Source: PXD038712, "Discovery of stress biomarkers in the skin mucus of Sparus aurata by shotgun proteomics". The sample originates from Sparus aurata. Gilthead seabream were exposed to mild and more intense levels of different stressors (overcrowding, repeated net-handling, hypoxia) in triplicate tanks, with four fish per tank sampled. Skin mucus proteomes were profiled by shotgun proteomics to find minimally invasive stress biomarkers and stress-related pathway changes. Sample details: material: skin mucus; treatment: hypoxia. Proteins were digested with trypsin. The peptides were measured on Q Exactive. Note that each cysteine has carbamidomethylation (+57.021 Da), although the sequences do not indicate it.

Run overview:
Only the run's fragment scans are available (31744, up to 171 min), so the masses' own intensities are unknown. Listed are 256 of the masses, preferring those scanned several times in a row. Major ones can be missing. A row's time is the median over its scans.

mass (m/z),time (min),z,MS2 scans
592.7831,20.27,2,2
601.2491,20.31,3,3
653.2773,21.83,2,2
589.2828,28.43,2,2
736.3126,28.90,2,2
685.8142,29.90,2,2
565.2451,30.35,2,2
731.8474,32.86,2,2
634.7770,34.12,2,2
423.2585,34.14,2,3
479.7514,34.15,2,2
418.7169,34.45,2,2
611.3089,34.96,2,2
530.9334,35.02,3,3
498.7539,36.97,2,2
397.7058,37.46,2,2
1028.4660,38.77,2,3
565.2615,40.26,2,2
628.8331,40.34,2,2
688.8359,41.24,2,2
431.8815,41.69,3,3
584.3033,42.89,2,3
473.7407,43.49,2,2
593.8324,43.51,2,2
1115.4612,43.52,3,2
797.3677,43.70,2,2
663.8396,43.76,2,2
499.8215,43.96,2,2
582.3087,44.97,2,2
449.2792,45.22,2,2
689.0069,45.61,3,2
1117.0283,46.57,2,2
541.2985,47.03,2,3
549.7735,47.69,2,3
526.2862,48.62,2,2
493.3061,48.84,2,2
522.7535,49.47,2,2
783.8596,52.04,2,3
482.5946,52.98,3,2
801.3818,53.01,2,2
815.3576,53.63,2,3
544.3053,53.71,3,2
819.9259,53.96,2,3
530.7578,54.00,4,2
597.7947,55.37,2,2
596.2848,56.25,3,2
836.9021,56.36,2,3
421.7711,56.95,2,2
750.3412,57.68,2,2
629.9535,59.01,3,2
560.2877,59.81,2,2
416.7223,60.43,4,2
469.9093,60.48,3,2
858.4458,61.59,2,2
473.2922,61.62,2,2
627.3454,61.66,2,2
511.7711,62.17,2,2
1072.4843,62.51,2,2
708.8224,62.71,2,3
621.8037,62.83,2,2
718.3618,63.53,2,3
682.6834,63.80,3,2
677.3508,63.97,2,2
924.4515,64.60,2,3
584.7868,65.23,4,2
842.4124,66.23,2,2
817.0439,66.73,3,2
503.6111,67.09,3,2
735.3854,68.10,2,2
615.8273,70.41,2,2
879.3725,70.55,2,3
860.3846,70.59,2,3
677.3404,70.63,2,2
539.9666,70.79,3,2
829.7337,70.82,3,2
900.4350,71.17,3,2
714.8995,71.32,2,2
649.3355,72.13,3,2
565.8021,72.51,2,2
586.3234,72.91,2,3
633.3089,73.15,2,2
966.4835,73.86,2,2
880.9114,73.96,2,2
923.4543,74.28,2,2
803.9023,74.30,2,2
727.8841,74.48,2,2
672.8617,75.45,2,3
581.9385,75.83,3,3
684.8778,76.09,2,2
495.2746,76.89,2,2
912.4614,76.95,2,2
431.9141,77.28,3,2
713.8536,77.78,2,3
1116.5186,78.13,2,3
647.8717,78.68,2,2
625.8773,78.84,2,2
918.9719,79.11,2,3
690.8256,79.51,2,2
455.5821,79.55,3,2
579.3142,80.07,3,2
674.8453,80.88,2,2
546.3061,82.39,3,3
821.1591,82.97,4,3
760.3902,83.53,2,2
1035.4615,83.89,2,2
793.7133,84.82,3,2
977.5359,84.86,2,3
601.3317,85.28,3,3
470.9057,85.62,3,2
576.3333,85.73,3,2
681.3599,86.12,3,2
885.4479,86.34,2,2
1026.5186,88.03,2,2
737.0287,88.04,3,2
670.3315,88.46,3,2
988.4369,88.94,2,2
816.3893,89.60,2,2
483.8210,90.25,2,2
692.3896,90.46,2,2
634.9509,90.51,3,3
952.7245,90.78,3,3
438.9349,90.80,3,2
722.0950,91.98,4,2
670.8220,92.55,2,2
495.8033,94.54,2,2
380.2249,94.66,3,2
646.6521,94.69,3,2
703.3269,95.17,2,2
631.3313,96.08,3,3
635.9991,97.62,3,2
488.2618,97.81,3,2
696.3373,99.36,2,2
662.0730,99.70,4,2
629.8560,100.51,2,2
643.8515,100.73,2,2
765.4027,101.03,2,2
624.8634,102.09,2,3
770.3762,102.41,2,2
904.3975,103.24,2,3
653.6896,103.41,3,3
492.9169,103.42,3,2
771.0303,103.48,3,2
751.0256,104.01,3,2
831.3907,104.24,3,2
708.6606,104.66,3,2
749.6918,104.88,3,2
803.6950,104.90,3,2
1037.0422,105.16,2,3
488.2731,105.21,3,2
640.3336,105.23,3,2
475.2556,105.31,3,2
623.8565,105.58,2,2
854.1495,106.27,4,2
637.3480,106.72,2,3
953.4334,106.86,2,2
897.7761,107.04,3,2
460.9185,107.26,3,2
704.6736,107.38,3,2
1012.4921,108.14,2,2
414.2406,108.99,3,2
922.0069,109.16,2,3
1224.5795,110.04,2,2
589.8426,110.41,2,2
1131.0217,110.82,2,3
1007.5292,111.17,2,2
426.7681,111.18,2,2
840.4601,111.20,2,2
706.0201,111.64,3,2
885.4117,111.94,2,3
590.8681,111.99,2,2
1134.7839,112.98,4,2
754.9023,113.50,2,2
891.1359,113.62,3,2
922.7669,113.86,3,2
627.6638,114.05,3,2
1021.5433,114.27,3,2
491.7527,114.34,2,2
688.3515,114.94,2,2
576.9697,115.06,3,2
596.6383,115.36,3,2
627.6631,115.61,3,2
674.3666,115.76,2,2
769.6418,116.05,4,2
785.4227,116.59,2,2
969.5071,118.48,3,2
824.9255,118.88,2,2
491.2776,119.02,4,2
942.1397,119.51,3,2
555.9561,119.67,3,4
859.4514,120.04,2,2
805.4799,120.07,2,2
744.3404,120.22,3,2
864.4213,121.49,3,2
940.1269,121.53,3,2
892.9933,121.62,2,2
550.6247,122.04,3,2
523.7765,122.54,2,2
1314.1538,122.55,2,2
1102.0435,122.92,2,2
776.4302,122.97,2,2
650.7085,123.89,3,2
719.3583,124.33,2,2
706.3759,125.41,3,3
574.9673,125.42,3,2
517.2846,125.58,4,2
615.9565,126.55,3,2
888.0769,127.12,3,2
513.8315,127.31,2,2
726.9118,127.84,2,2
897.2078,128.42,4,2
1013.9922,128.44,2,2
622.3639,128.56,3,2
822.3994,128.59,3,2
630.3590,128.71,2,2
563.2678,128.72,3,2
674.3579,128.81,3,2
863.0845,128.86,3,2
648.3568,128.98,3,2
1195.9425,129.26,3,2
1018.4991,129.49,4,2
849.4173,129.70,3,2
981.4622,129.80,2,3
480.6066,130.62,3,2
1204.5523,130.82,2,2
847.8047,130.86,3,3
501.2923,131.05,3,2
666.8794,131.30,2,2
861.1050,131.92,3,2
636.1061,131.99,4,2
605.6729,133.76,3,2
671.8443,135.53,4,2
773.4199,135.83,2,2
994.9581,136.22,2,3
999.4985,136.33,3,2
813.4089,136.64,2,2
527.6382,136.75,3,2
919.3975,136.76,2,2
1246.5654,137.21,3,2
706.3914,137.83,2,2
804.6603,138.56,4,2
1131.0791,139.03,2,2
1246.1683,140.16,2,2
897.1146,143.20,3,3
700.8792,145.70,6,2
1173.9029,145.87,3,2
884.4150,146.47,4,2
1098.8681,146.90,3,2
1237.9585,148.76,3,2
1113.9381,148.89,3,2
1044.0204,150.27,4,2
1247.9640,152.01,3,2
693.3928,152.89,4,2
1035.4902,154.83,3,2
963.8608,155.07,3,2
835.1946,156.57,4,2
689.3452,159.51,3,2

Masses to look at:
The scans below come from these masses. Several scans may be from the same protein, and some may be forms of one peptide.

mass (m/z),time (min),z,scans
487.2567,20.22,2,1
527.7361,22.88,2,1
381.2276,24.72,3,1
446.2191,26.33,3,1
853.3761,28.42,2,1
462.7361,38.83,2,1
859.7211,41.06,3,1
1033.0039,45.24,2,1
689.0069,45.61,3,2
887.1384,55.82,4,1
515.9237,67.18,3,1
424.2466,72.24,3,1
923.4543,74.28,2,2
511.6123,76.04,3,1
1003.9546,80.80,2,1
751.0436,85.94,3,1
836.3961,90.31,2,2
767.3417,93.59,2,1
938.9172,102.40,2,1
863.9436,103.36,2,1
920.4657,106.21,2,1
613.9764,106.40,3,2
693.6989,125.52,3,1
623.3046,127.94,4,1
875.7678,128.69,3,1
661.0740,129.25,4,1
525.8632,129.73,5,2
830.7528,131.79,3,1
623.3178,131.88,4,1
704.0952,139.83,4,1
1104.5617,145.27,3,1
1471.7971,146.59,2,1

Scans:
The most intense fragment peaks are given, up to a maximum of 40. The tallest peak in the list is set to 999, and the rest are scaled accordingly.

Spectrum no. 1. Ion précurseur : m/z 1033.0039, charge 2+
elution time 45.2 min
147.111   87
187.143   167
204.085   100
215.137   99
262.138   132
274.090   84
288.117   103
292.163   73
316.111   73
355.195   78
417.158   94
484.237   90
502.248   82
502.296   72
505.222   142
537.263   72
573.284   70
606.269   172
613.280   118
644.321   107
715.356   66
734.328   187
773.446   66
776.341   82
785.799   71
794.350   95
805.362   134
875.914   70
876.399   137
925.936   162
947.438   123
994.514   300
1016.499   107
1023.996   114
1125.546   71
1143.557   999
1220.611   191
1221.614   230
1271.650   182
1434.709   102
ID: TLTGEEYKPVAAAGATGGEDK
Estimated probability: 99%
Runners-up: none close
From: Bifunctional glutamate/proline--tRNA ligase (EPRS1, A0A671YUF6)
Marked peaks: 147.111 y1 +K, 262.138 y2 +D, 505.222 y5 +GGE, 606.269 y6 +T, 734.328 y8 +GA, 805.362 y9 +A, 876.399 y10 +A, 947.438 y11 +A, 1143.557 y13 +PV, 1271.650 y14 +K, 1434.709 y15 +Y, 925.936 y19++, 215.137 b2 +TL, 502.248 b5 +TGE, 794.350 b7 +EY, 1125.546 y13-H2O, 355.195 b4-H2O, 484.237 b5-H2O, 613.280 b6-H2O, 776.341 b7-H2O, 187.143 a2, 1023.996 precursor-H2O++, 288.117 TGE internal, 292.163 YK internal, 316.111 GEE internal, 417.158 TGEE internal

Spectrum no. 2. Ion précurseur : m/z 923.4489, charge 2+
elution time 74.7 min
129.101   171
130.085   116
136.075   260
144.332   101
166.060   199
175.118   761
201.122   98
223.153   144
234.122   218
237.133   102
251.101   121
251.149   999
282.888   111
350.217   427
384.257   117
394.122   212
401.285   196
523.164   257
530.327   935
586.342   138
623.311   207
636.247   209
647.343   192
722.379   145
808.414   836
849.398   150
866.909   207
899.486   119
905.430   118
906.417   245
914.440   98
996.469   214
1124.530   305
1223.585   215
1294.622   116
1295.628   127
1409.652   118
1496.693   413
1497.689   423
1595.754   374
ID: LHVSDAVQFSDANSISR
Estimated probability: 90%
Runners-up: none close
From: Bifunctional glutamate/proline--tRNA ligase (EPRS1, A0A671YUF6)
Marked peaks: 175.118 y1 +R, 647.343 y6, 849.398 y8 +SD, 996.469 y9 +F, 1124.530 y10 +Q, 1223.585 y11 +V, 1294.622 y12 +A, 1409.652 y13 +D, 1496.693 y14 +S, 1595.754 y15 +V, 866.909 y16++ +H, 251.149 b2 +LH, 350.217 b3 +V, 623.311 b6 +SDA, 722.379 b7 +V, 223.153 a2, 914.440 precursor-H2O++, 201.122 SI internal, 237.133 HV internal, 1295.628 y12 iso1, 1497.689 y14 iso1

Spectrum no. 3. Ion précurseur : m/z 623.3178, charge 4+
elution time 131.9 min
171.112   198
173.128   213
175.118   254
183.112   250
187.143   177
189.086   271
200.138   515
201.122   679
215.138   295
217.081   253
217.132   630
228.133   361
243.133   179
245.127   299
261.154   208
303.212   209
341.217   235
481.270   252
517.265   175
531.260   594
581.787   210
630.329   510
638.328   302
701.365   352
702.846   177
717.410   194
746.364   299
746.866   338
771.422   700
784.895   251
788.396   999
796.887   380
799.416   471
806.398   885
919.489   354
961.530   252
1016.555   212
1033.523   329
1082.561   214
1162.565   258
ID: LKDEIAEVTSEIENLGSTEERK
Estimated probability: 90%
Runners-up: none close
From: Cytohesin 1a (CYTH1, A0A671YRR8)
Marked peaks: 303.212 y2 +RK, 806.398 y7, 919.489 y8 +L, 1033.523 y9 +N, 517.265 y9++, 1162.565 y10 +E, 581.787 y10++, 638.328 y11++ +I, 702.846 y12++ +E, 746.364 y13++ +S, 796.887 y14++ +T, 799.416 b7, 771.422 a7, 746.866 y13++ iso1

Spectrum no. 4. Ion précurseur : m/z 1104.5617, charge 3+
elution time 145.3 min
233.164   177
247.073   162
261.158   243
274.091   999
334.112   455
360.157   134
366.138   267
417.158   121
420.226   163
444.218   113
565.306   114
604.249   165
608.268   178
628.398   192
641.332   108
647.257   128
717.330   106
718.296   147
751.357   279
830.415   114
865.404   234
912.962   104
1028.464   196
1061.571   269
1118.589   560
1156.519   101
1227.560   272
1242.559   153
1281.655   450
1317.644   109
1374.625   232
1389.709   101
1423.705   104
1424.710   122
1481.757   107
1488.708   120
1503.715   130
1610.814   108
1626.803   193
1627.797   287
ID: not identified

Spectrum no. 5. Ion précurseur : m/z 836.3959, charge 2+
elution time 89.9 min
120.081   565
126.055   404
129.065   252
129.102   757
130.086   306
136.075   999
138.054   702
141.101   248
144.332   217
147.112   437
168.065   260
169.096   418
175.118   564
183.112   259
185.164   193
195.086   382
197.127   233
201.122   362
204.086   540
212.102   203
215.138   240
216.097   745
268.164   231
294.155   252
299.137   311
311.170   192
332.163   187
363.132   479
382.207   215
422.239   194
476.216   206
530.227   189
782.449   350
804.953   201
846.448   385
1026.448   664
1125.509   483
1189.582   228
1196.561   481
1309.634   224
ID: TNM[Oxidation]LAVDTMEQFQK
Estimated probability: 90%
Runners-up: none close
From: Bifunctional glutamate/proline--tRNA ligase (EPRS1, A0A671YUF6)
Marked peaks: 147.112 y1 +K, 422.239 y3 +FQ, 1026.448 y8, 1125.509 y9 +V, 1196.561 y10 +A, 1309.634 y11 +L, 216.097 b2 +TN, 363.132 b3 +M[Oxidation], 476.216 b4 +L, 129.102 y1-H2O, 130.086 y1-NH3, 530.227 b5-NH3, 332.163 M[Oxidation]LA internal, 120.081 imm F

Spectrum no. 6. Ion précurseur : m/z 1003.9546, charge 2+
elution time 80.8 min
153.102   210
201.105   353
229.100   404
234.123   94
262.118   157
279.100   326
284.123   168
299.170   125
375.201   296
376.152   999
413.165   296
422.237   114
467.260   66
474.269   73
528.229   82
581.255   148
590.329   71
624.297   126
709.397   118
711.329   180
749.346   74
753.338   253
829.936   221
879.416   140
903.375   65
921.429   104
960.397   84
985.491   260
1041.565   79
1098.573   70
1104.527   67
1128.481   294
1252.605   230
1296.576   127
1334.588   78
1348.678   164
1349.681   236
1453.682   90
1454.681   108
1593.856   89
ID: no peptide assigned

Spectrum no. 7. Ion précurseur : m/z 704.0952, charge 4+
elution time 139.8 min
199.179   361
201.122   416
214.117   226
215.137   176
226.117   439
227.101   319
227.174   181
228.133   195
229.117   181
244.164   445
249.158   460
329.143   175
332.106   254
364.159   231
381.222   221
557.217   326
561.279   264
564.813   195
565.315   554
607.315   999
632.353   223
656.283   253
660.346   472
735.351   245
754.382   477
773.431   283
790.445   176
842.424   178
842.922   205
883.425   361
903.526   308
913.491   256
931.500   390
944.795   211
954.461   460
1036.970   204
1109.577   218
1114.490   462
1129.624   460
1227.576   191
ID: LYFHVLGTPQSEDVLCAEFPEHPK
Estimated probability: 99%
Runners-up: none close
From: Prolyl endopeptidase (PREP, A0A671WEK2)
Marked peaks: 244.164 y2 +PK, 381.222 y3 +H, 607.315 y5 +PE, 754.382 y6 +F, 883.425 y7 +E, 954.461 y8 +A, 1114.490 y9 +C, 1227.576 y10 +L, 561.279 b4, 660.346 b5 +V, 773.431 b6 +L, 931.500 b8 +GT, 913.491 b8-H2O, 735.351 b13-H2O++, 249.158 a2, 632.353 a5, 226.117 PQ internal, 227.101 PE internal, 332.106 SED internal, 364.159 PEH internal, 557.217 PQSED internal, 656.283 PQSEDV internal

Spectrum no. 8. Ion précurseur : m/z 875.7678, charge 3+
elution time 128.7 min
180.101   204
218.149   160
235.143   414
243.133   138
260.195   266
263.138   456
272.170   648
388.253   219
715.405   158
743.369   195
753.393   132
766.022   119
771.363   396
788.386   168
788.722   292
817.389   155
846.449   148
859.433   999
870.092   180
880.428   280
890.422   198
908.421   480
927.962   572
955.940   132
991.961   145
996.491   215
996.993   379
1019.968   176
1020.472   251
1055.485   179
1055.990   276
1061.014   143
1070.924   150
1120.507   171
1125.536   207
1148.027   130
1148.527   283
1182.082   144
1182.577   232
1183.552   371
ID: VYLEEHHPDRVQEFMAGAQGALK
Estimated probability: 99%
Runners-up: none close
From: Translationally-controlled tumor protein homolog (TPT1, A0A671WRH3)
Marked peaks: 260.195 y2 +LK, 388.253 y4 +GA, 715.405 y8, 846.449 y9 +M, 753.393 y14++, 859.433 y16++ +PD, 927.962 y17++ +H, 996.491 y18++ +H, 1061.014 y19++ +E, 1125.536 y20++ +E, 1182.082 y21++ +L, 788.386 y21+++, 263.138 b2 +VY, 771.363 b6, 908.421 b7 +H, 1120.507 b9 +PD, 890.422 b14++, 955.940 b15++ +M, 1019.968 b17++ +AG, 1055.485 b18++ +A, 1148.027 b20++ +QG, 1183.552 b21++ +A, 235.143 a2, 743.369 a6, 880.428 a7, 870.092 precursor-NH3+++, 243.133 LE internal, 788.722 y21+++ iso1, 996.993 y18++ iso1, 1020.472 b17++ iso1, 1055.990 b18++ iso1, 1148.527 b20++ iso1, 1182.577 y21++ iso1

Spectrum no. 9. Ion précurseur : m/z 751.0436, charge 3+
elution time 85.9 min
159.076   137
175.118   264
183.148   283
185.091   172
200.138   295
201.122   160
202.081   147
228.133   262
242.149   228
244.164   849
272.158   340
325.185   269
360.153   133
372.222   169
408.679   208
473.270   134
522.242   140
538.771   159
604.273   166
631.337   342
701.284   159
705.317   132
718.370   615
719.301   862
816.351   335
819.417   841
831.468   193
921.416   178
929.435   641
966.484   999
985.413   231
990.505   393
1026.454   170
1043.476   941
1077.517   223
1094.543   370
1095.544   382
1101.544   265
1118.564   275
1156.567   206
ID: none found

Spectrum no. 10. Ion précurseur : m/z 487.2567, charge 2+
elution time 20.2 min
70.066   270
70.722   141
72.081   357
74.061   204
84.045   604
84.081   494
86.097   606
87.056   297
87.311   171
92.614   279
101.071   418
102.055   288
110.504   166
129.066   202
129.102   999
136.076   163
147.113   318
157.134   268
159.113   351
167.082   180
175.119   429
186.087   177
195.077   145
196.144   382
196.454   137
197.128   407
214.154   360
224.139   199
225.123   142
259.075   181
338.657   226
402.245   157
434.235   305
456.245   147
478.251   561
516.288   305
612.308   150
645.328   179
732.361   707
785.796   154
ID: QLSENQVR
Estimated probability: 99%
Runners-up: none close
From: Serine/threonine-protein phosphatase (LOC115581371, A0A671UL29)
Marked peaks: 175.119 y1 +R, 402.245 y3 +QV, 516.288 y4 +N, 645.328 y5 +E, 732.361 y6 +S, 224.139 b2-H2O, 225.123 b2-NH3, 101.071 a1, 214.154 a2, 478.251 precursor-H2O++, 72.081 imm V, 84.045 imm E-H2O, 86.097 imm L/I, 87.056 imm N, 102.055 imm E

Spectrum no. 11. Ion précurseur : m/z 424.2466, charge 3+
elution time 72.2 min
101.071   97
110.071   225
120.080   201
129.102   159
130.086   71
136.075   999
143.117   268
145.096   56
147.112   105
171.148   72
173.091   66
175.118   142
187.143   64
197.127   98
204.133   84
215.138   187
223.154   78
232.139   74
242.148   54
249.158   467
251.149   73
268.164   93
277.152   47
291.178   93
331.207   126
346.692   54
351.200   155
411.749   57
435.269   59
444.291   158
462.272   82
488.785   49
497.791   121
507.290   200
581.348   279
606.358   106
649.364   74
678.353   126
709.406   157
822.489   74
ID: YIATLQHIVGR
Estimated probability: 99%
Runners-up: none close
From: Prolyl endopeptidase (PREP, A0A671WEK2)
Marked peaks: 175.118 y1 +R, 232.139 y2 +G, 331.207 y3 +V, 444.291 y4 +I, 581.348 y5 +H, 291.178 y5++, 709.406 y6 +Q, 822.489 y7 +L, 411.749 y7++, 462.272 y8++ +T, 497.791 y9++ +A, 277.152 b2 +YI, 346.692 y6-NH3++, 488.785 y9-H2O++, 249.158 a2, 145.096 AT-CO internal, 173.091 AT internal, 187.143 TL-CO internal, 197.127 TL-H2O internal, 215.138 TL internal, 223.154 HI-CO internal, 242.148 LQ internal, 251.149 HI internal, 101.071 imm Q, 110.071 imm H, 136.075 imm Y

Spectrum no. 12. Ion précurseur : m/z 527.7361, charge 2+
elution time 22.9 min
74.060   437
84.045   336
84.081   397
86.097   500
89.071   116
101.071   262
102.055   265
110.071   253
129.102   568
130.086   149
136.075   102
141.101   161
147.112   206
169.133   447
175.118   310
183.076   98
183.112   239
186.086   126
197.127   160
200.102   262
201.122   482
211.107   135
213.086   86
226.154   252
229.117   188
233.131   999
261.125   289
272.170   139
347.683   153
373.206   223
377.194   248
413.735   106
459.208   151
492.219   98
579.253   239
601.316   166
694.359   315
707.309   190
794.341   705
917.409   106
ID: M[Oxidation]LSQSDMAR
Estimated probability: 99%
Runners-up: none close
From: Programmed cell death protein 4 (pdcd4a, A0A671X7B3)
Marked peaks: 175.118 y1 +R, 377.194 y3 +MA, 492.219 y4 +D, 579.253 y5 +S, 707.309 y6 +Q, 794.341 y7 +S, 261.125 b2 +M[Oxidation]L, 197.127 b2-CH4SO, 233.131 a2, 84.045 imm Q-NH3, 86.097 imm L/I, 101.071 imm Q

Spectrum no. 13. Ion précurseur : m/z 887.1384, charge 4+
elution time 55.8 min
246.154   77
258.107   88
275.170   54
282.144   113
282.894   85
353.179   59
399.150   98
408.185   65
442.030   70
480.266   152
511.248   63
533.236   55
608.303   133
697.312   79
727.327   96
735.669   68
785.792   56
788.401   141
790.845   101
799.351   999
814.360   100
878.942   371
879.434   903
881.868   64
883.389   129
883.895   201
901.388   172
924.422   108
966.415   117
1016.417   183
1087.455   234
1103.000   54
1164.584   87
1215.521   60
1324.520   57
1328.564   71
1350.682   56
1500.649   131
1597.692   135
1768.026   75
ID: QETGMDYKPGM[Oxidation]SPPSSAPAPPSTQADSSSCPHAR
Estimated probability: 45%
Runners-up: QETGM[Oxidation]DYKPGMSPPSSAPAPPSTQADSSSCPHAR (45%)
From: Bifunctional glutamate/proline--tRNA ligase (EPRS1, A0A671YUF6)
Marked peaks for the leading candidate: 246.154 y2 +AR, 480.266 y4 +PH, 727.327 y6 +SC, 814.360 y7 +S, 901.388 y8 +S, 1016.417 y9 +D, 1087.455 y10 +A, 1215.521 y11 +Q, 1500.649 y14 +PST, 1597.692 y15 +P, 799.351 y15++, 533.236 y15+++, 883.389 y17++ +PA, 1103.000 y22++, 735.669 y22+++, 258.107 b2 +QE, 790.845 y15-NH3++, 399.150 b4-NH3, 1324.520 b12-NH3, 881.868 b17-H2O++, 966.415 b19-NH3++, 282.144 SPP internal, 353.179 APPS internal, 511.248 PPSTQ internal, 883.895 y17++ iso1

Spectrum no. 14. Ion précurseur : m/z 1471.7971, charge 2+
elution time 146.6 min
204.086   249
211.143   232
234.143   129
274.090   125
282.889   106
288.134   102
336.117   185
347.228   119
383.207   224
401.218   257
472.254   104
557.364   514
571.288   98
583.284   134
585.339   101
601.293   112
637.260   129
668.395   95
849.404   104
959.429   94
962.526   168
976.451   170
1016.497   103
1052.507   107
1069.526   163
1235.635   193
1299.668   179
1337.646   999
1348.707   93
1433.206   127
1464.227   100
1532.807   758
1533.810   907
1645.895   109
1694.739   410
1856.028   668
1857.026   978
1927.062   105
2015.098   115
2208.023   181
ID: ITWLAETNSAPLLPTVCINYQPLISK
Estimated probability: 90%
Runners-up: none close
From: Bifunctional glutamate/proline--tRNA ligase (EPRS1, A0A671YUF6)
Marked peaks: 234.143 y2 +SK, 347.228 y3 +I, 557.364 y5 +PL, 962.526 y8 +NYQ, 1235.635 y10 +CI, 1532.807 y13 +PTV, 1645.895 y14 +L, 1856.028 y16 +PL, 1927.062 y17 +A, 401.218 b3 +ITW, 585.339 b5 +LA, 1016.497 b9, 668.395 y6-NH3, 383.207 b3-H2O, 1069.526 b10-H2O, 472.254 TWLA internal, 571.288 PTVCI internal, 1533.810 y13 iso1, 1857.026 y16 iso1

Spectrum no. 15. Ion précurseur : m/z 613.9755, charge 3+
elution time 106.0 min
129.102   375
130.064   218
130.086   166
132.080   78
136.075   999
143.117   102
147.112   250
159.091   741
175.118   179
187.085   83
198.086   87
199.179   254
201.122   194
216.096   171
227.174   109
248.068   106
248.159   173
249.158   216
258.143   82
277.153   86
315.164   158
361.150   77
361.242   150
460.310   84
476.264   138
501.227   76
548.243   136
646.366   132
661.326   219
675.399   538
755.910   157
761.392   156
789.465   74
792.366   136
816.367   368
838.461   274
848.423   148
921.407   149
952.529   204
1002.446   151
ID: KEENLSDWYSQVITK
Estimated probability: 99%
Runners-up: none close
From: Bifunctional glutamate/proline--tRNA ligase (EPRS1, A0A671YUF6)
Marked peaks: 147.112 y1 +K, 248.159 y2 +T, 361.242 y3 +I, 460.310 y4 +V, 675.399 y6 +SQ, 838.461 y7 +Y, 258.143 b2 +KE, 501.227 b4 +EN, 816.367 b7 +LSD, 1002.446 b8 +W, 129.102 y1-H2O, 130.086 y1-NH3, 198.086 SQ-H2O internal, 201.122 LS internal, 216.096 SQ internal, 315.164 NLS internal, 136.075 imm Y, 159.091 imm W
Probable co-eluting peptide: RFDEIMEASDGIMVAR (3+), giving 175.118 y1, 476.264 y4, 548.243 b4, 646.366 y6, 661.326 b5, 761.392 y7, 792.366 b6, 848.423 y8, 921.407 b7

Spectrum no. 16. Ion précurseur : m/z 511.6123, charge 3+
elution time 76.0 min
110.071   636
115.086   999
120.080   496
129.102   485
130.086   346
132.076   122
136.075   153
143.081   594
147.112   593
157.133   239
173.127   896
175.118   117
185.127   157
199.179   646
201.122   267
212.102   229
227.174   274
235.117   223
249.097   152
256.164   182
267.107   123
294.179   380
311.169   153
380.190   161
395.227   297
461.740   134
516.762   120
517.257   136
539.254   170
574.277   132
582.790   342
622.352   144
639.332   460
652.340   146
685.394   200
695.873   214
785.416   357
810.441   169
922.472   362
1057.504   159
ID: AALLNQHYQVTFK
Estimated probability: 99%
Runners-up: none close
From: Bifunctional glutamate/proline--tRNA ligase (EPRS1, A0A671YUF6)
Marked peaks: 147.112 y1 +K, 294.179 y2 +F, 395.227 y3 +T, 622.352 y5 +QV, 785.416 y6 +Y, 922.472 y7 +H, 461.740 y7++, 582.790 y9++ +NQ, 639.332 y10++ +L, 695.873 y11++ +L, 143.081 b2 +AA, 256.164 b3 +L, 129.102 y1-H2O, 130.086 y1-NH3, 516.762 y8-H2O++, 517.257 y8-NH3++, 574.277 y9-NH3++, 115.086 a2, 157.133 AL-CO internal, 173.127 VT-CO internal, 185.127 AL internal, 199.179 LL-CO internal, 201.122 VT internal, 227.174 LL internal, 110.071 imm H, 120.080 imm F, 136.075 imm Y

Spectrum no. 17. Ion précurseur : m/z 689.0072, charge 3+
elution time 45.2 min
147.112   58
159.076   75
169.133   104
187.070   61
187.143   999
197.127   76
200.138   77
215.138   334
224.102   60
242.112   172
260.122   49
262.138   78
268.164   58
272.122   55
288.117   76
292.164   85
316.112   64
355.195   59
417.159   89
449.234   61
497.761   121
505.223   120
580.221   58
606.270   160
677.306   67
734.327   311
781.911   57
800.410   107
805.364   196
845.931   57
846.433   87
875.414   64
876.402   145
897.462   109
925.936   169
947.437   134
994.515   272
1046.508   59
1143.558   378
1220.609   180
Same neutral mass as scan 1, in a different charge state and at about the same time. Recurring here: scan 1's y5, y6, y8, y9, y10, y11, y13 and y19++.
ID: TLTGEEYKPVAAAGATGGEDK
Estimated probability: 99%
Runners-up: none close
From: Bifunctional glutamate/proline--tRNA ligase (EPRS1, A0A671YUF6)
Marked peaks: 147.112 y1 +K, 262.138 y2 +D, 505.223 y5 +GGE, 606.270 y6 +T, 677.306 y7 +A, 734.327 y8 +G, 805.364 y9 +A, 876.402 y10 +A, 947.437 y11 +A, 1046.508 y12 +V, 1143.558 y13 +P, 875.414 y18++, 925.936 y19++ +T, 215.138 b2 +TL, 197.127 b2-H2O, 355.195 b4-H2O, 187.143 a2, 159.076 TG internal, 187.070 GE internal, 268.164 PVA internal, 288.117 TGE internal, 292.164 YK internal, 316.112 GEE internal, 417.159 TGEE internal

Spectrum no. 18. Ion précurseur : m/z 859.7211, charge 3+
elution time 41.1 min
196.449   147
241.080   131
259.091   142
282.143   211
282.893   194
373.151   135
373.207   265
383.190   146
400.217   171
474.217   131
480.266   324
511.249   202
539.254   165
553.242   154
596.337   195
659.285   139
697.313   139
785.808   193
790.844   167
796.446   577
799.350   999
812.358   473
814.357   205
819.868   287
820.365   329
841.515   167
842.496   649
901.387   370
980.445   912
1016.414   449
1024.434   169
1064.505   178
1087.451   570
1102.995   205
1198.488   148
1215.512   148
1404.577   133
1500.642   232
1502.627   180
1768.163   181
ID: PGMSPPSSAPAPPSTQADSSSCPHAR
Estimated probability: 90%
Runners-up: none close
From: Bifunctional glutamate/proline--tRNA ligase (EPRS1, A0A671YUF6)
Marked peaks: 480.266 y4, 814.357 y7 +SSC, 901.387 y8 +S, 1016.414 y9 +D, 1087.451 y10 +A, 1215.512 y11 +Q, 1500.642 y14 +PST, 799.350 y15++ +P, 1102.995 y22++, 373.151 b4, 812.358 b9, 980.445 b11 +PA, 1198.488 y11-NH3, 790.844 y15-NH3++, 282.143 SPP internal, 383.190 PPST internal, 511.249 PPSTQ internal

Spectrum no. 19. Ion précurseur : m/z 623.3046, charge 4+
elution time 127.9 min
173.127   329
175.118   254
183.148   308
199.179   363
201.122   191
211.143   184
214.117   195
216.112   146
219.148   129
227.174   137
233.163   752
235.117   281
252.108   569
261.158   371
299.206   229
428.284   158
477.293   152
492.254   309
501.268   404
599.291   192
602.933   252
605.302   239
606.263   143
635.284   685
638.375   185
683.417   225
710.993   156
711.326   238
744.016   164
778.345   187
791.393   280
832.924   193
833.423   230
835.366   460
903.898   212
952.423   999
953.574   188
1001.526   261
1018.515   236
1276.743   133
ID: IFVGGIPHNCGEPELRDYFNR
Estimated probability: 99%
Runners-up: none close
From: DAZ-associated protein 1 (DAZAP1, A0A671VGY0)
Marked peaks: 175.118 y1 +R, 599.291 y4 +YFN, 492.254 y7++ +LRD, 605.302 y9++ +PE, 778.345 y12++ +CGE, 835.366 y13++ +N, 903.898 y14++ +H, 602.933 y14+++, 952.423 y15++ +P, 635.284 y15+++, 710.993 y18+++ +GGI, 744.016 y19+++ +V, 261.158 b2 +IF, 233.163 a2, 183.148 IP-CO internal, 211.143 IP internal, 214.117 VGG internal, 235.117 PH internal, 252.108 HN internal, 711.326 y18+++ iso1

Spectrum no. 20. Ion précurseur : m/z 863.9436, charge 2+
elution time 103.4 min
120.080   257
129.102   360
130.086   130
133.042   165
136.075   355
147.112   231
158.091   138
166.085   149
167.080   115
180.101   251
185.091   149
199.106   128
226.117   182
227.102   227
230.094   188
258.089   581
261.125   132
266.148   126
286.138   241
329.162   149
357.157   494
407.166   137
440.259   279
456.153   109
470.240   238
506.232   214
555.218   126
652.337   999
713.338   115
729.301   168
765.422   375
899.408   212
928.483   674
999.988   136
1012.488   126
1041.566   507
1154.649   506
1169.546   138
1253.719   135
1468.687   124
ID: ESPCVLLYIPDGHVK
Estimated probability: 99%
Runners-up: none close
From: Bifunctional glutamate/proline--tRNA ligase (EPRS1, A0A671YUF6)
Marked peaks: 147.112 y1 +K, 440.259 y4 +GHV, 652.337 y6 +PD, 765.422 y7 +I, 928.483 y8 +Y, 1041.566 y9 +L, 1154.649 y10 +L, 1253.719 y11 +V, 129.102 y1-H2O, 130.086 y1-NH3, 456.153 b4-H2O, 555.218 b5-H2O, 286.138 a3, 167.080 SP-H2O internal, 185.091 SP internal, 230.094 PC-CO internal, 258.089 PC internal, 357.157 PCV internal, 407.166 PDGH internal, 470.240 PCVL internal, 506.232 PDGHV internal, 133.042 imm C(cam), 136.075 imm Y

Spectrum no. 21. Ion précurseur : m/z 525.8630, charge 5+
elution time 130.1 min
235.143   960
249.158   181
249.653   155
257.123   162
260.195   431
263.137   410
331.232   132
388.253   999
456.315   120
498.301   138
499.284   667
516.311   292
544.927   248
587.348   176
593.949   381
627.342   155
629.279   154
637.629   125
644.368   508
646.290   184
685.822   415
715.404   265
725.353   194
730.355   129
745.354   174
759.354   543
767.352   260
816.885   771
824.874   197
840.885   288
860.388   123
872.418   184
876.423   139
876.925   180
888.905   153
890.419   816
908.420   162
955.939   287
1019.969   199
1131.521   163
Same neutral mass as scan 8, at another charge. Shared peaks include that scan's b2, b7, b14++, b15++, b17++, y2, y4 and y8.
ID: VYLEEHHPDRVQEFMAGAQGALK
Estimated probability: 99%
Runners-up: none close
From: Translationally-controlled tumor protein homolog (TPT1, A0A671WRH3)
Marked peaks: 260.195 y2 +LK, 331.232 y3 +A, 388.253 y4 +G, 516.311 y5 +Q, 587.348 y6 +A, 644.368 y7 +G, 715.404 y8 +A, 263.137 b2 +VY, 908.420 b7, 816.885 b13++, 544.927 b13+++, 890.419 b14++ +F, 593.949 b14+++, 955.939 b15++ +M, 637.629 b15+++, 1019.969 b17++ +AG, 499.284 y5-NH3, 627.342 y7-NH3, 235.143 a2, 257.123 GAQ internal, 725.353 PDRVQE internal

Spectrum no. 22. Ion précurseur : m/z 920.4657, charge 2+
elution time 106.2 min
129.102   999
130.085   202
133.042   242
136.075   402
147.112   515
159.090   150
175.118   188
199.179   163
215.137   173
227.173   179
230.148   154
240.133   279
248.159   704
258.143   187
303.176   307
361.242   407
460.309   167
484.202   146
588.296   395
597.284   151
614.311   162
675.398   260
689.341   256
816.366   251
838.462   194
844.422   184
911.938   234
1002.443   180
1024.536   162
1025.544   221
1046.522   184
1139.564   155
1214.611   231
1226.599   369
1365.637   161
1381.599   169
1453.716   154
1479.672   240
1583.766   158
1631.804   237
The same neutral mass as scan 15, in a different charge state and at about the same time. Recurring here: that scan's b7, b8, y1, y2, y3, y4, y6 and y7.
ID: KEENLSDWYSQVITK
Estimated probability: 90%
Runners-up: none close
From: Bifunctional glutamate/proline--tRNA ligase (EPRS1, A0A671YUF6)
Marked peaks: 147.112 y1 +K, 248.159 y2 +T, 361.242 y3 +I, 460.309 y4 +V, 675.398 y6 +SQ, 838.462 y7 +Y, 1024.536 y8 +W, 1139.564 y9 +D, 1226.599 y10 +S, 1453.716 y12 +NL, 258.143 b2 +KE, 614.311 b5 +ENL, 816.366 b7 +SD, 1002.443 b8 +W, 1479.672 b12, 129.102 y1-H2O, 130.085 y1-NH3, 240.133 b2-H2O, 484.202 b4-NH3, 597.284 b5-NH3, 230.148 a2, 911.938 precursor-NH3++, 215.137 IT internal, 136.075 imm Y, 159.090 imm W

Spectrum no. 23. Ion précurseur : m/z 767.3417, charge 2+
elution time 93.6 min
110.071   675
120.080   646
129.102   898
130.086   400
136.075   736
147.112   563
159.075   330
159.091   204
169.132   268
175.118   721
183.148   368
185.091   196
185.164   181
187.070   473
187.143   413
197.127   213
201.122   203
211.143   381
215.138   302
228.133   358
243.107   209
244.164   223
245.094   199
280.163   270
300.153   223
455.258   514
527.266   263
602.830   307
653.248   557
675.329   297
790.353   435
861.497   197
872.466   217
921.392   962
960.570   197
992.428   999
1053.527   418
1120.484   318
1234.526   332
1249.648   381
ID: DALNQAMDEELER
Estimated probability: 90%
Runners-up: none close
From: Pyruvate dehydrogenase E1 component subunit beta (PDHB, A0A671XX00)
Marked peaks: 175.118 y1 +R, 675.329 y5, 790.353 y6 +D, 921.392 y7 +M, 992.428 y8 +A, 1120.484 y9 +Q, 1234.526 y10 +N, 187.070 b2 +DA, 300.153 b3 +L, 159.075 a2

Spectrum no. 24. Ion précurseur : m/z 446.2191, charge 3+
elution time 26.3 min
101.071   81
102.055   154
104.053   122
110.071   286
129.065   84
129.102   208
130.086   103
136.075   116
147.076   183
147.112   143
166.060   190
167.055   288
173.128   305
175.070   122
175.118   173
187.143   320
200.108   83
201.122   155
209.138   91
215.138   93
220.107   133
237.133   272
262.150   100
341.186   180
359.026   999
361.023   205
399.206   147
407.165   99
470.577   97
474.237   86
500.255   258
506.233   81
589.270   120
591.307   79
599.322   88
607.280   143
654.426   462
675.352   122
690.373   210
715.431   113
ID: [Gln->pyro-Glu]-QGTHVTMVTHSR
Estimated probability: 99%
Runners-up: none close
From: Pyruvate dehydrogenase E1 component subunit beta (PDHB, A0A671XX00)
Marked peaks: 175.118 y1 +R, 262.150 y2 +S, 399.206 y3 +H, 200.108 y3++, 500.255 y4 +T, 599.322 y5 +V, 407.165 b4, 506.233 b5 +V, 607.280 b6 +T, 589.270 b6-H2O, 101.071 imm Q, 104.053 imm M, 110.071 imm H

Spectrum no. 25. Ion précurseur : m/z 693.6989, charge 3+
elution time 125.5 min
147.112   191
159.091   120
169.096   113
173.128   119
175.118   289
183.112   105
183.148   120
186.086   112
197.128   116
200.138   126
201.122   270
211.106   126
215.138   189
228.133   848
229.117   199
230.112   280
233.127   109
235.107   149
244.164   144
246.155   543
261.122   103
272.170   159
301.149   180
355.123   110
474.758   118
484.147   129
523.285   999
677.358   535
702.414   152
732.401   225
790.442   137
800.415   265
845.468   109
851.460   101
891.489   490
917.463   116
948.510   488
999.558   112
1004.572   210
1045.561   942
ID: TQAFVSAQNQLTLPYLER
Estimated probability: 90%
Runners-up: none close
From: Prolyl endopeptidase (PREP, A0A671WEK2)
Marked peaks: 175.118 y1 +R, 677.358 y5, 790.442 y6 +L, 891.489 y7 +T, 1004.572 y8 +L, 230.112 b2 +TQ, 301.149 b3 +A

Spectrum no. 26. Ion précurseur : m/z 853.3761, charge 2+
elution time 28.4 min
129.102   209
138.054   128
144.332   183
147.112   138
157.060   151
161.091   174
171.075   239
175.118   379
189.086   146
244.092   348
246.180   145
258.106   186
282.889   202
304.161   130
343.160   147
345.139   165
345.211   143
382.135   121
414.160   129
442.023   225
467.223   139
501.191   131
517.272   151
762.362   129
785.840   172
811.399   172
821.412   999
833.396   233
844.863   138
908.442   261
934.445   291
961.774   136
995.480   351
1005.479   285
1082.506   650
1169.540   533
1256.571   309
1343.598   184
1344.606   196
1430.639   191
ID: TSSSSSSSSSPSGLYER
Estimated probability: 99%
Runners-up: none close
From: Bifunctional glutamate/proline--tRNA ligase (EPRS1, A0A671YUF6)
Marked peaks: 175.118 y1 +R, 304.161 y2 +E, 467.223 y3 +Y, 821.412 y7, 908.442 y8 +S, 995.480 y9 +S, 1082.506 y10 +S, 1169.540 y11 +S, 1256.571 y12 +S, 1343.598 y13 +S, 1430.639 y14 +S, 189.086 b2 +TS, 171.075 b2-H2O, 258.106 b3-H2O, 345.139 b4-H2O, 161.091 a2, 844.863 precursor-NH3++, 1344.606 y13 iso1

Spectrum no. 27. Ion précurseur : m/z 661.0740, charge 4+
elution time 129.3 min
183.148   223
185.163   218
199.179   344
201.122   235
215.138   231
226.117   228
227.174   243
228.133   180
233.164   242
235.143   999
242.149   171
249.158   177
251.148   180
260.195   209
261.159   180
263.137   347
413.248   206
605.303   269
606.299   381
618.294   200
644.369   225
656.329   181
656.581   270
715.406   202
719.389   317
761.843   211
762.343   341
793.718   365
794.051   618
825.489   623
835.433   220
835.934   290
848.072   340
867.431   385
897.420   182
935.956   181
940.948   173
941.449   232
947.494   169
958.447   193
Relative to scan 8, the neutral mass is about 15.99 Da heavier. The peaks in common include that scan's b2, y2 and y8. Shifted by that mass, divided by the ion's charge: that scan's y16++ to 867.431, y17++ to 935.956, y21+++ to 793.718.
ID: VYLEEHHPDRVQEFM[Oxidation]AGAQGALK
Estimated probability: 90%
Runners-up: none close
From: Translationally-controlled tumor protein homolog (TPT1, A0A671WRH3)
Marked peaks: 260.195 y2 +LK, 644.369 y7, 715.406 y8 +A, 867.431 y16++, 935.956 y17++ +H, 793.718 y21+++, 848.072 y22+++ +Y, 263.137 b2 +VY, 835.433 y16-CH4SO++, 235.143 a2, 242.149 GAL internal, 794.051 y21+++ iso1, 835.934 y16-CH4SO++ iso1

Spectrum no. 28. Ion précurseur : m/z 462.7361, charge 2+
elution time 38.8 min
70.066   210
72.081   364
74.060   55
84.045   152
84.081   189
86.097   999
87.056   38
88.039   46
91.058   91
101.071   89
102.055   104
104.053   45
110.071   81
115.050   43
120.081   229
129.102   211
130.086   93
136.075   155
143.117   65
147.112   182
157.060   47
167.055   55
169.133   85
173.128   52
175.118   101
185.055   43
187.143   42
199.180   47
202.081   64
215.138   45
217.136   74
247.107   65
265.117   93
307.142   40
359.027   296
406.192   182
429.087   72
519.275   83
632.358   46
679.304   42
ID: EYLISGDK
Estimated probability: 99%
Runners-up: none close
From: Programmed cell death protein 4 (pdcd4a, A0A671X7B3)
Marked peaks: 147.112 y1 +K, 632.358 y6, 406.192 b3 +EYL, 519.275 b4 +I, 129.102 y1-H2O, 130.086 y1-NH3, 102.055 a1, 265.117 a2, 84.045 imm E-H2O, 84.081 imm K-NH3, 86.097 imm L/I, 88.039 imm D, 136.075 imm Y

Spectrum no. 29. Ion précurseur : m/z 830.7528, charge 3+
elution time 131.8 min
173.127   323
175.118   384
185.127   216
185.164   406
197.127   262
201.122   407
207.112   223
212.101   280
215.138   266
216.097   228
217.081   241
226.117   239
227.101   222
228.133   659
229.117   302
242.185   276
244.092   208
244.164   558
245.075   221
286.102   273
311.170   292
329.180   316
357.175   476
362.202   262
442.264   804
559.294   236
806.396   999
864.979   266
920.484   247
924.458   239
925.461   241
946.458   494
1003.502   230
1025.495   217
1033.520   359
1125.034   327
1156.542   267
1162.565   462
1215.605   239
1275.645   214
The same neutral mass as scan 3, at another charge and at about the same time. The peaks in common include scan 3's y7, y9 and y10.
ID: LKDEIAEVTSEIENLGSTEERK
Estimated probability: 90%
Runners-up: none close
From: Cytohesin 1a (CYTH1, A0A671YRR8)
Marked peaks: 806.396 y7, 1033.520 y9 +NL, 1162.565 y10 +E, 1275.645 y11 +I, 946.458 y17++, 1125.034 y20++ +DEI, 242.185 b2 +LK, 1215.605 b11, 357.175 IEN internal

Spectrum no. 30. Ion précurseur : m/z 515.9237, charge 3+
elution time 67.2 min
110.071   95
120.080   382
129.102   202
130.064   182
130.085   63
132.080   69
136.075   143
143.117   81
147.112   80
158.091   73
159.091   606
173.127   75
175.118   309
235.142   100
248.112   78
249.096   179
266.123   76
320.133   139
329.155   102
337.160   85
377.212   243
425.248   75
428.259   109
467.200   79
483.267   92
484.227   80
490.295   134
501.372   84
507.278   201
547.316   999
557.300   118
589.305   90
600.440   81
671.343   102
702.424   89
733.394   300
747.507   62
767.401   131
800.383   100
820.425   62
ID: QHAFQNSWGITTR
Estimated probability: 99%
Runners-up: none close
From: Bifunctional glutamate/proline--tRNA ligase (EPRS1, A0A671YUF6)
Marked peaks: 175.118 y1 +R, 377.212 y3 +TT, 490.295 y4 +I, 547.316 y5 +G, 733.394 y6 +W, 820.425 y7 +S, 266.123 b2 +QH, 337.160 b3 +A, 484.227 b4 +F, 158.091 y1-NH3, 248.112 b2-H2O, 249.096 b2-NH3, 320.133 b3-NH3, 467.200 b4-NH3, 110.071 imm H, 120.080 imm F, 159.091 imm W
Probable co-eluting peptide: RATVENEFVLLKK (3+), giving 147.112 y1, 428.259 b4, 501.372 y4, 557.300 b5, 600.440 y5, 671.343 b6, 747.507 y6, 800.383 b7

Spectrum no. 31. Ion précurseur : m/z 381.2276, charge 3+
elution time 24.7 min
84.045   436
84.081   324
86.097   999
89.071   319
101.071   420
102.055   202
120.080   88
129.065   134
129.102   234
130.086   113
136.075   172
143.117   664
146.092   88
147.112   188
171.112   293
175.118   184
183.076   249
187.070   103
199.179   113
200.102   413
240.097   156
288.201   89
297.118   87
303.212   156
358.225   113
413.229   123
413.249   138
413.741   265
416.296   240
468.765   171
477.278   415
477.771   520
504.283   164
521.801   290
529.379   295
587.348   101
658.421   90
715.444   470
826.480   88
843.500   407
ID: VAQQGELLRK
Estimated probability: 99%
Runners-up: none close
From: Bifunctional glutamate/proline--tRNA ligase (EPRS1, A0A671YUF6)
Marked peaks: 147.112 y1 +K, 303.212 y2 +R, 416.296 y3 +L, 529.379 y4 +L, 658.421 y5 +E, 715.444 y6 +G, 358.225 y6++, 843.500 y7 +Q, 521.801 y9++ +AQ, 171.112 b2 +VA, 129.102 y1-H2O, 130.086 y1-NH3, 826.480 y7-NH3, 413.249 y7-H2O++, 413.741 y7-NH3++, 477.278 y8-H2O++, 477.771 y8-NH3++, 143.117 a2, 187.070 GE internal, 200.102 AQ internal, 84.045 imm E-H2O, 84.081 imm K-NH3, 86.097 imm L/I, 101.071 imm Q, 102.055 imm E

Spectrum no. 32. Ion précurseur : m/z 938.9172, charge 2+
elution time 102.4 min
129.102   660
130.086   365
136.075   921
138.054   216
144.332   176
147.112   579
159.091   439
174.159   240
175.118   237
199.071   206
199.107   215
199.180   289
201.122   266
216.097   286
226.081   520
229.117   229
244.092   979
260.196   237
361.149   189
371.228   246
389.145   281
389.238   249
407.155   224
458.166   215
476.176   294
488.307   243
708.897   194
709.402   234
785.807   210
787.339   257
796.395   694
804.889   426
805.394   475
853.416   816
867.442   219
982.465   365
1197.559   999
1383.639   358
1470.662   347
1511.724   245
ID: ENYSWSQDYTDVEIK
Estimated probability: 99%
Runners-up: none close
From: NudC domain-containing protein 3 (NUDCD3, A0A671YM32)
Marked peaks: 147.112 y1 +K, 260.196 y2 +I, 389.238 y3 +E, 488.307 y4 +V, 867.442 y7 +YTD, 982.465 y8 +D, 1197.559 y10 +SQ, 1383.639 y11 +W, 1470.662 y12 +S, 244.092 b2 +EN, 407.155 b3 +Y, 129.102 y1-H2O, 130.086 y1-NH3, 371.228 y3-H2O, 226.081 b2-H2O, 389.145 b3-H2O, 476.176 b4-H2O, 216.097 a2, 201.122 VE-CO internal, 229.117 VE internal, 361.149 SWS internal, 136.075 imm Y, 159.091 imm W

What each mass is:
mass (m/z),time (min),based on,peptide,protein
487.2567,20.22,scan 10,QLSENQVR,Serine/threonine-protein phosphatase (A0A671UL29)
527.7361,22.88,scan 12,M[Oxidation]LSQSDMAR,pdcd4a
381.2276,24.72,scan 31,VAQQGELLRK,EPRS1
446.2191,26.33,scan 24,[Gln->pyro-Glu]-QGTHVTMVTHSR,PDHB
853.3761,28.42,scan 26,TSSSSSSSSSPSGLYER,EPRS1
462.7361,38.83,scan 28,EYLISGDK,pdcd4a
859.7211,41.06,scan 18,PGMSPPSSAPAPPSTQADSSSCPHAR,EPRS1
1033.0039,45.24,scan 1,TLTGEEYKPVAAAGATGGEDK,EPRS1
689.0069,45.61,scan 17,TLTGEEYKPVAAAGATGGEDK,EPRS1
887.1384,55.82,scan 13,QETGMDYKPGM[Oxidation]SPPSSAPAPPSTQADSSSCPHAR (site uncertain),EPRS1
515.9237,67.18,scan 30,QHAFQNSWGITTR,EPRS1
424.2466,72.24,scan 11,YIATLQHIVGR,PREP
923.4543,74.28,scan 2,LHVSDAVQFSDANSISR,EPRS1
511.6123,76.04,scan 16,AALLNQHYQVTFK,EPRS1
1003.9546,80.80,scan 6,unknown,-
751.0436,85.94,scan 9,unknown,-
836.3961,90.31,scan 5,TNM[Oxidation]LAVDTMEQFQK,EPRS1
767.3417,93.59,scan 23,DALNQAMDEELER,PDHB
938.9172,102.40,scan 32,ENYSWSQDYTDVEIK,NUDCD3
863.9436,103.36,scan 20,ESPCVLLYIPDGHVK,EPRS1
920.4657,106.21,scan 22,KEENLSDWYSQVITK,EPRS1
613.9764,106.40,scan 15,KEENLSDWYSQVITK,EPRS1
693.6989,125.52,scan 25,TQAFVSAQNQLTLPYLER,PREP
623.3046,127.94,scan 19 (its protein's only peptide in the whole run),IFVGGIPHNCGEPELRDYFNR,DAZAP1 (rests on one peptide)
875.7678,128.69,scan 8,VYLEEHHPDRVQEFMAGAQGALK,TPT1
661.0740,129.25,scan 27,VYLEEHHPDRVQEFM[Oxidation]AGAQGALK,TPT1
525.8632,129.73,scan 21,VYLEEHHPDRVQEFMAGAQGALK,TPT1
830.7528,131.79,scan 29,LKDEIAEVTSEIENLGSTEERK,CYTH1
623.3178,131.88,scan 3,LKDEIAEVTSEIENLGSTEERK,CYTH1
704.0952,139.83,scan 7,LYFHVLGTPQSEDVLCAEFPEHPK,PREP
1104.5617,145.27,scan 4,unknown,-
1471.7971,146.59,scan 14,ITWLAETNSAPLLPTVCINYQPLISK,EPRS1

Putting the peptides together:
- Scans 1, 2, 5, 13, 14, 15, 16, 17, 18, 20, 22, 26, 30 and 31: 12 peptides of Bifunctional glutamate/proline--tRNA ligase (EPRS1, A0A671YUF6). These scans cover residues 39-55, 215-227, 612-637, 699-713, 802-845, 896-912, 1108-1128, 1183-1197, 1429-1441 and 1585-1598 of its 1675 residues.
- Scans 7, 11 and 25: 3 peptides of Prolyl endopeptidase (PREP, A0A671WEK2). These scans cover residues 70-87, 241-264 and 683-693 of its 741 residues.
- Scans 12 and 28: 2 peptides of Programmed cell death protein 4 (pdcd4a, A0A671X7B3). These scans cover residues 232-240 and 339-346 of its 468 residues.
- Scans 23 and 24: 2 peptides of Pyruvate dehydrogenase E1 component subunit beta (PDHB, A0A671XX00). These scans cover residues 120-132 and 316-327 of its 442 residues.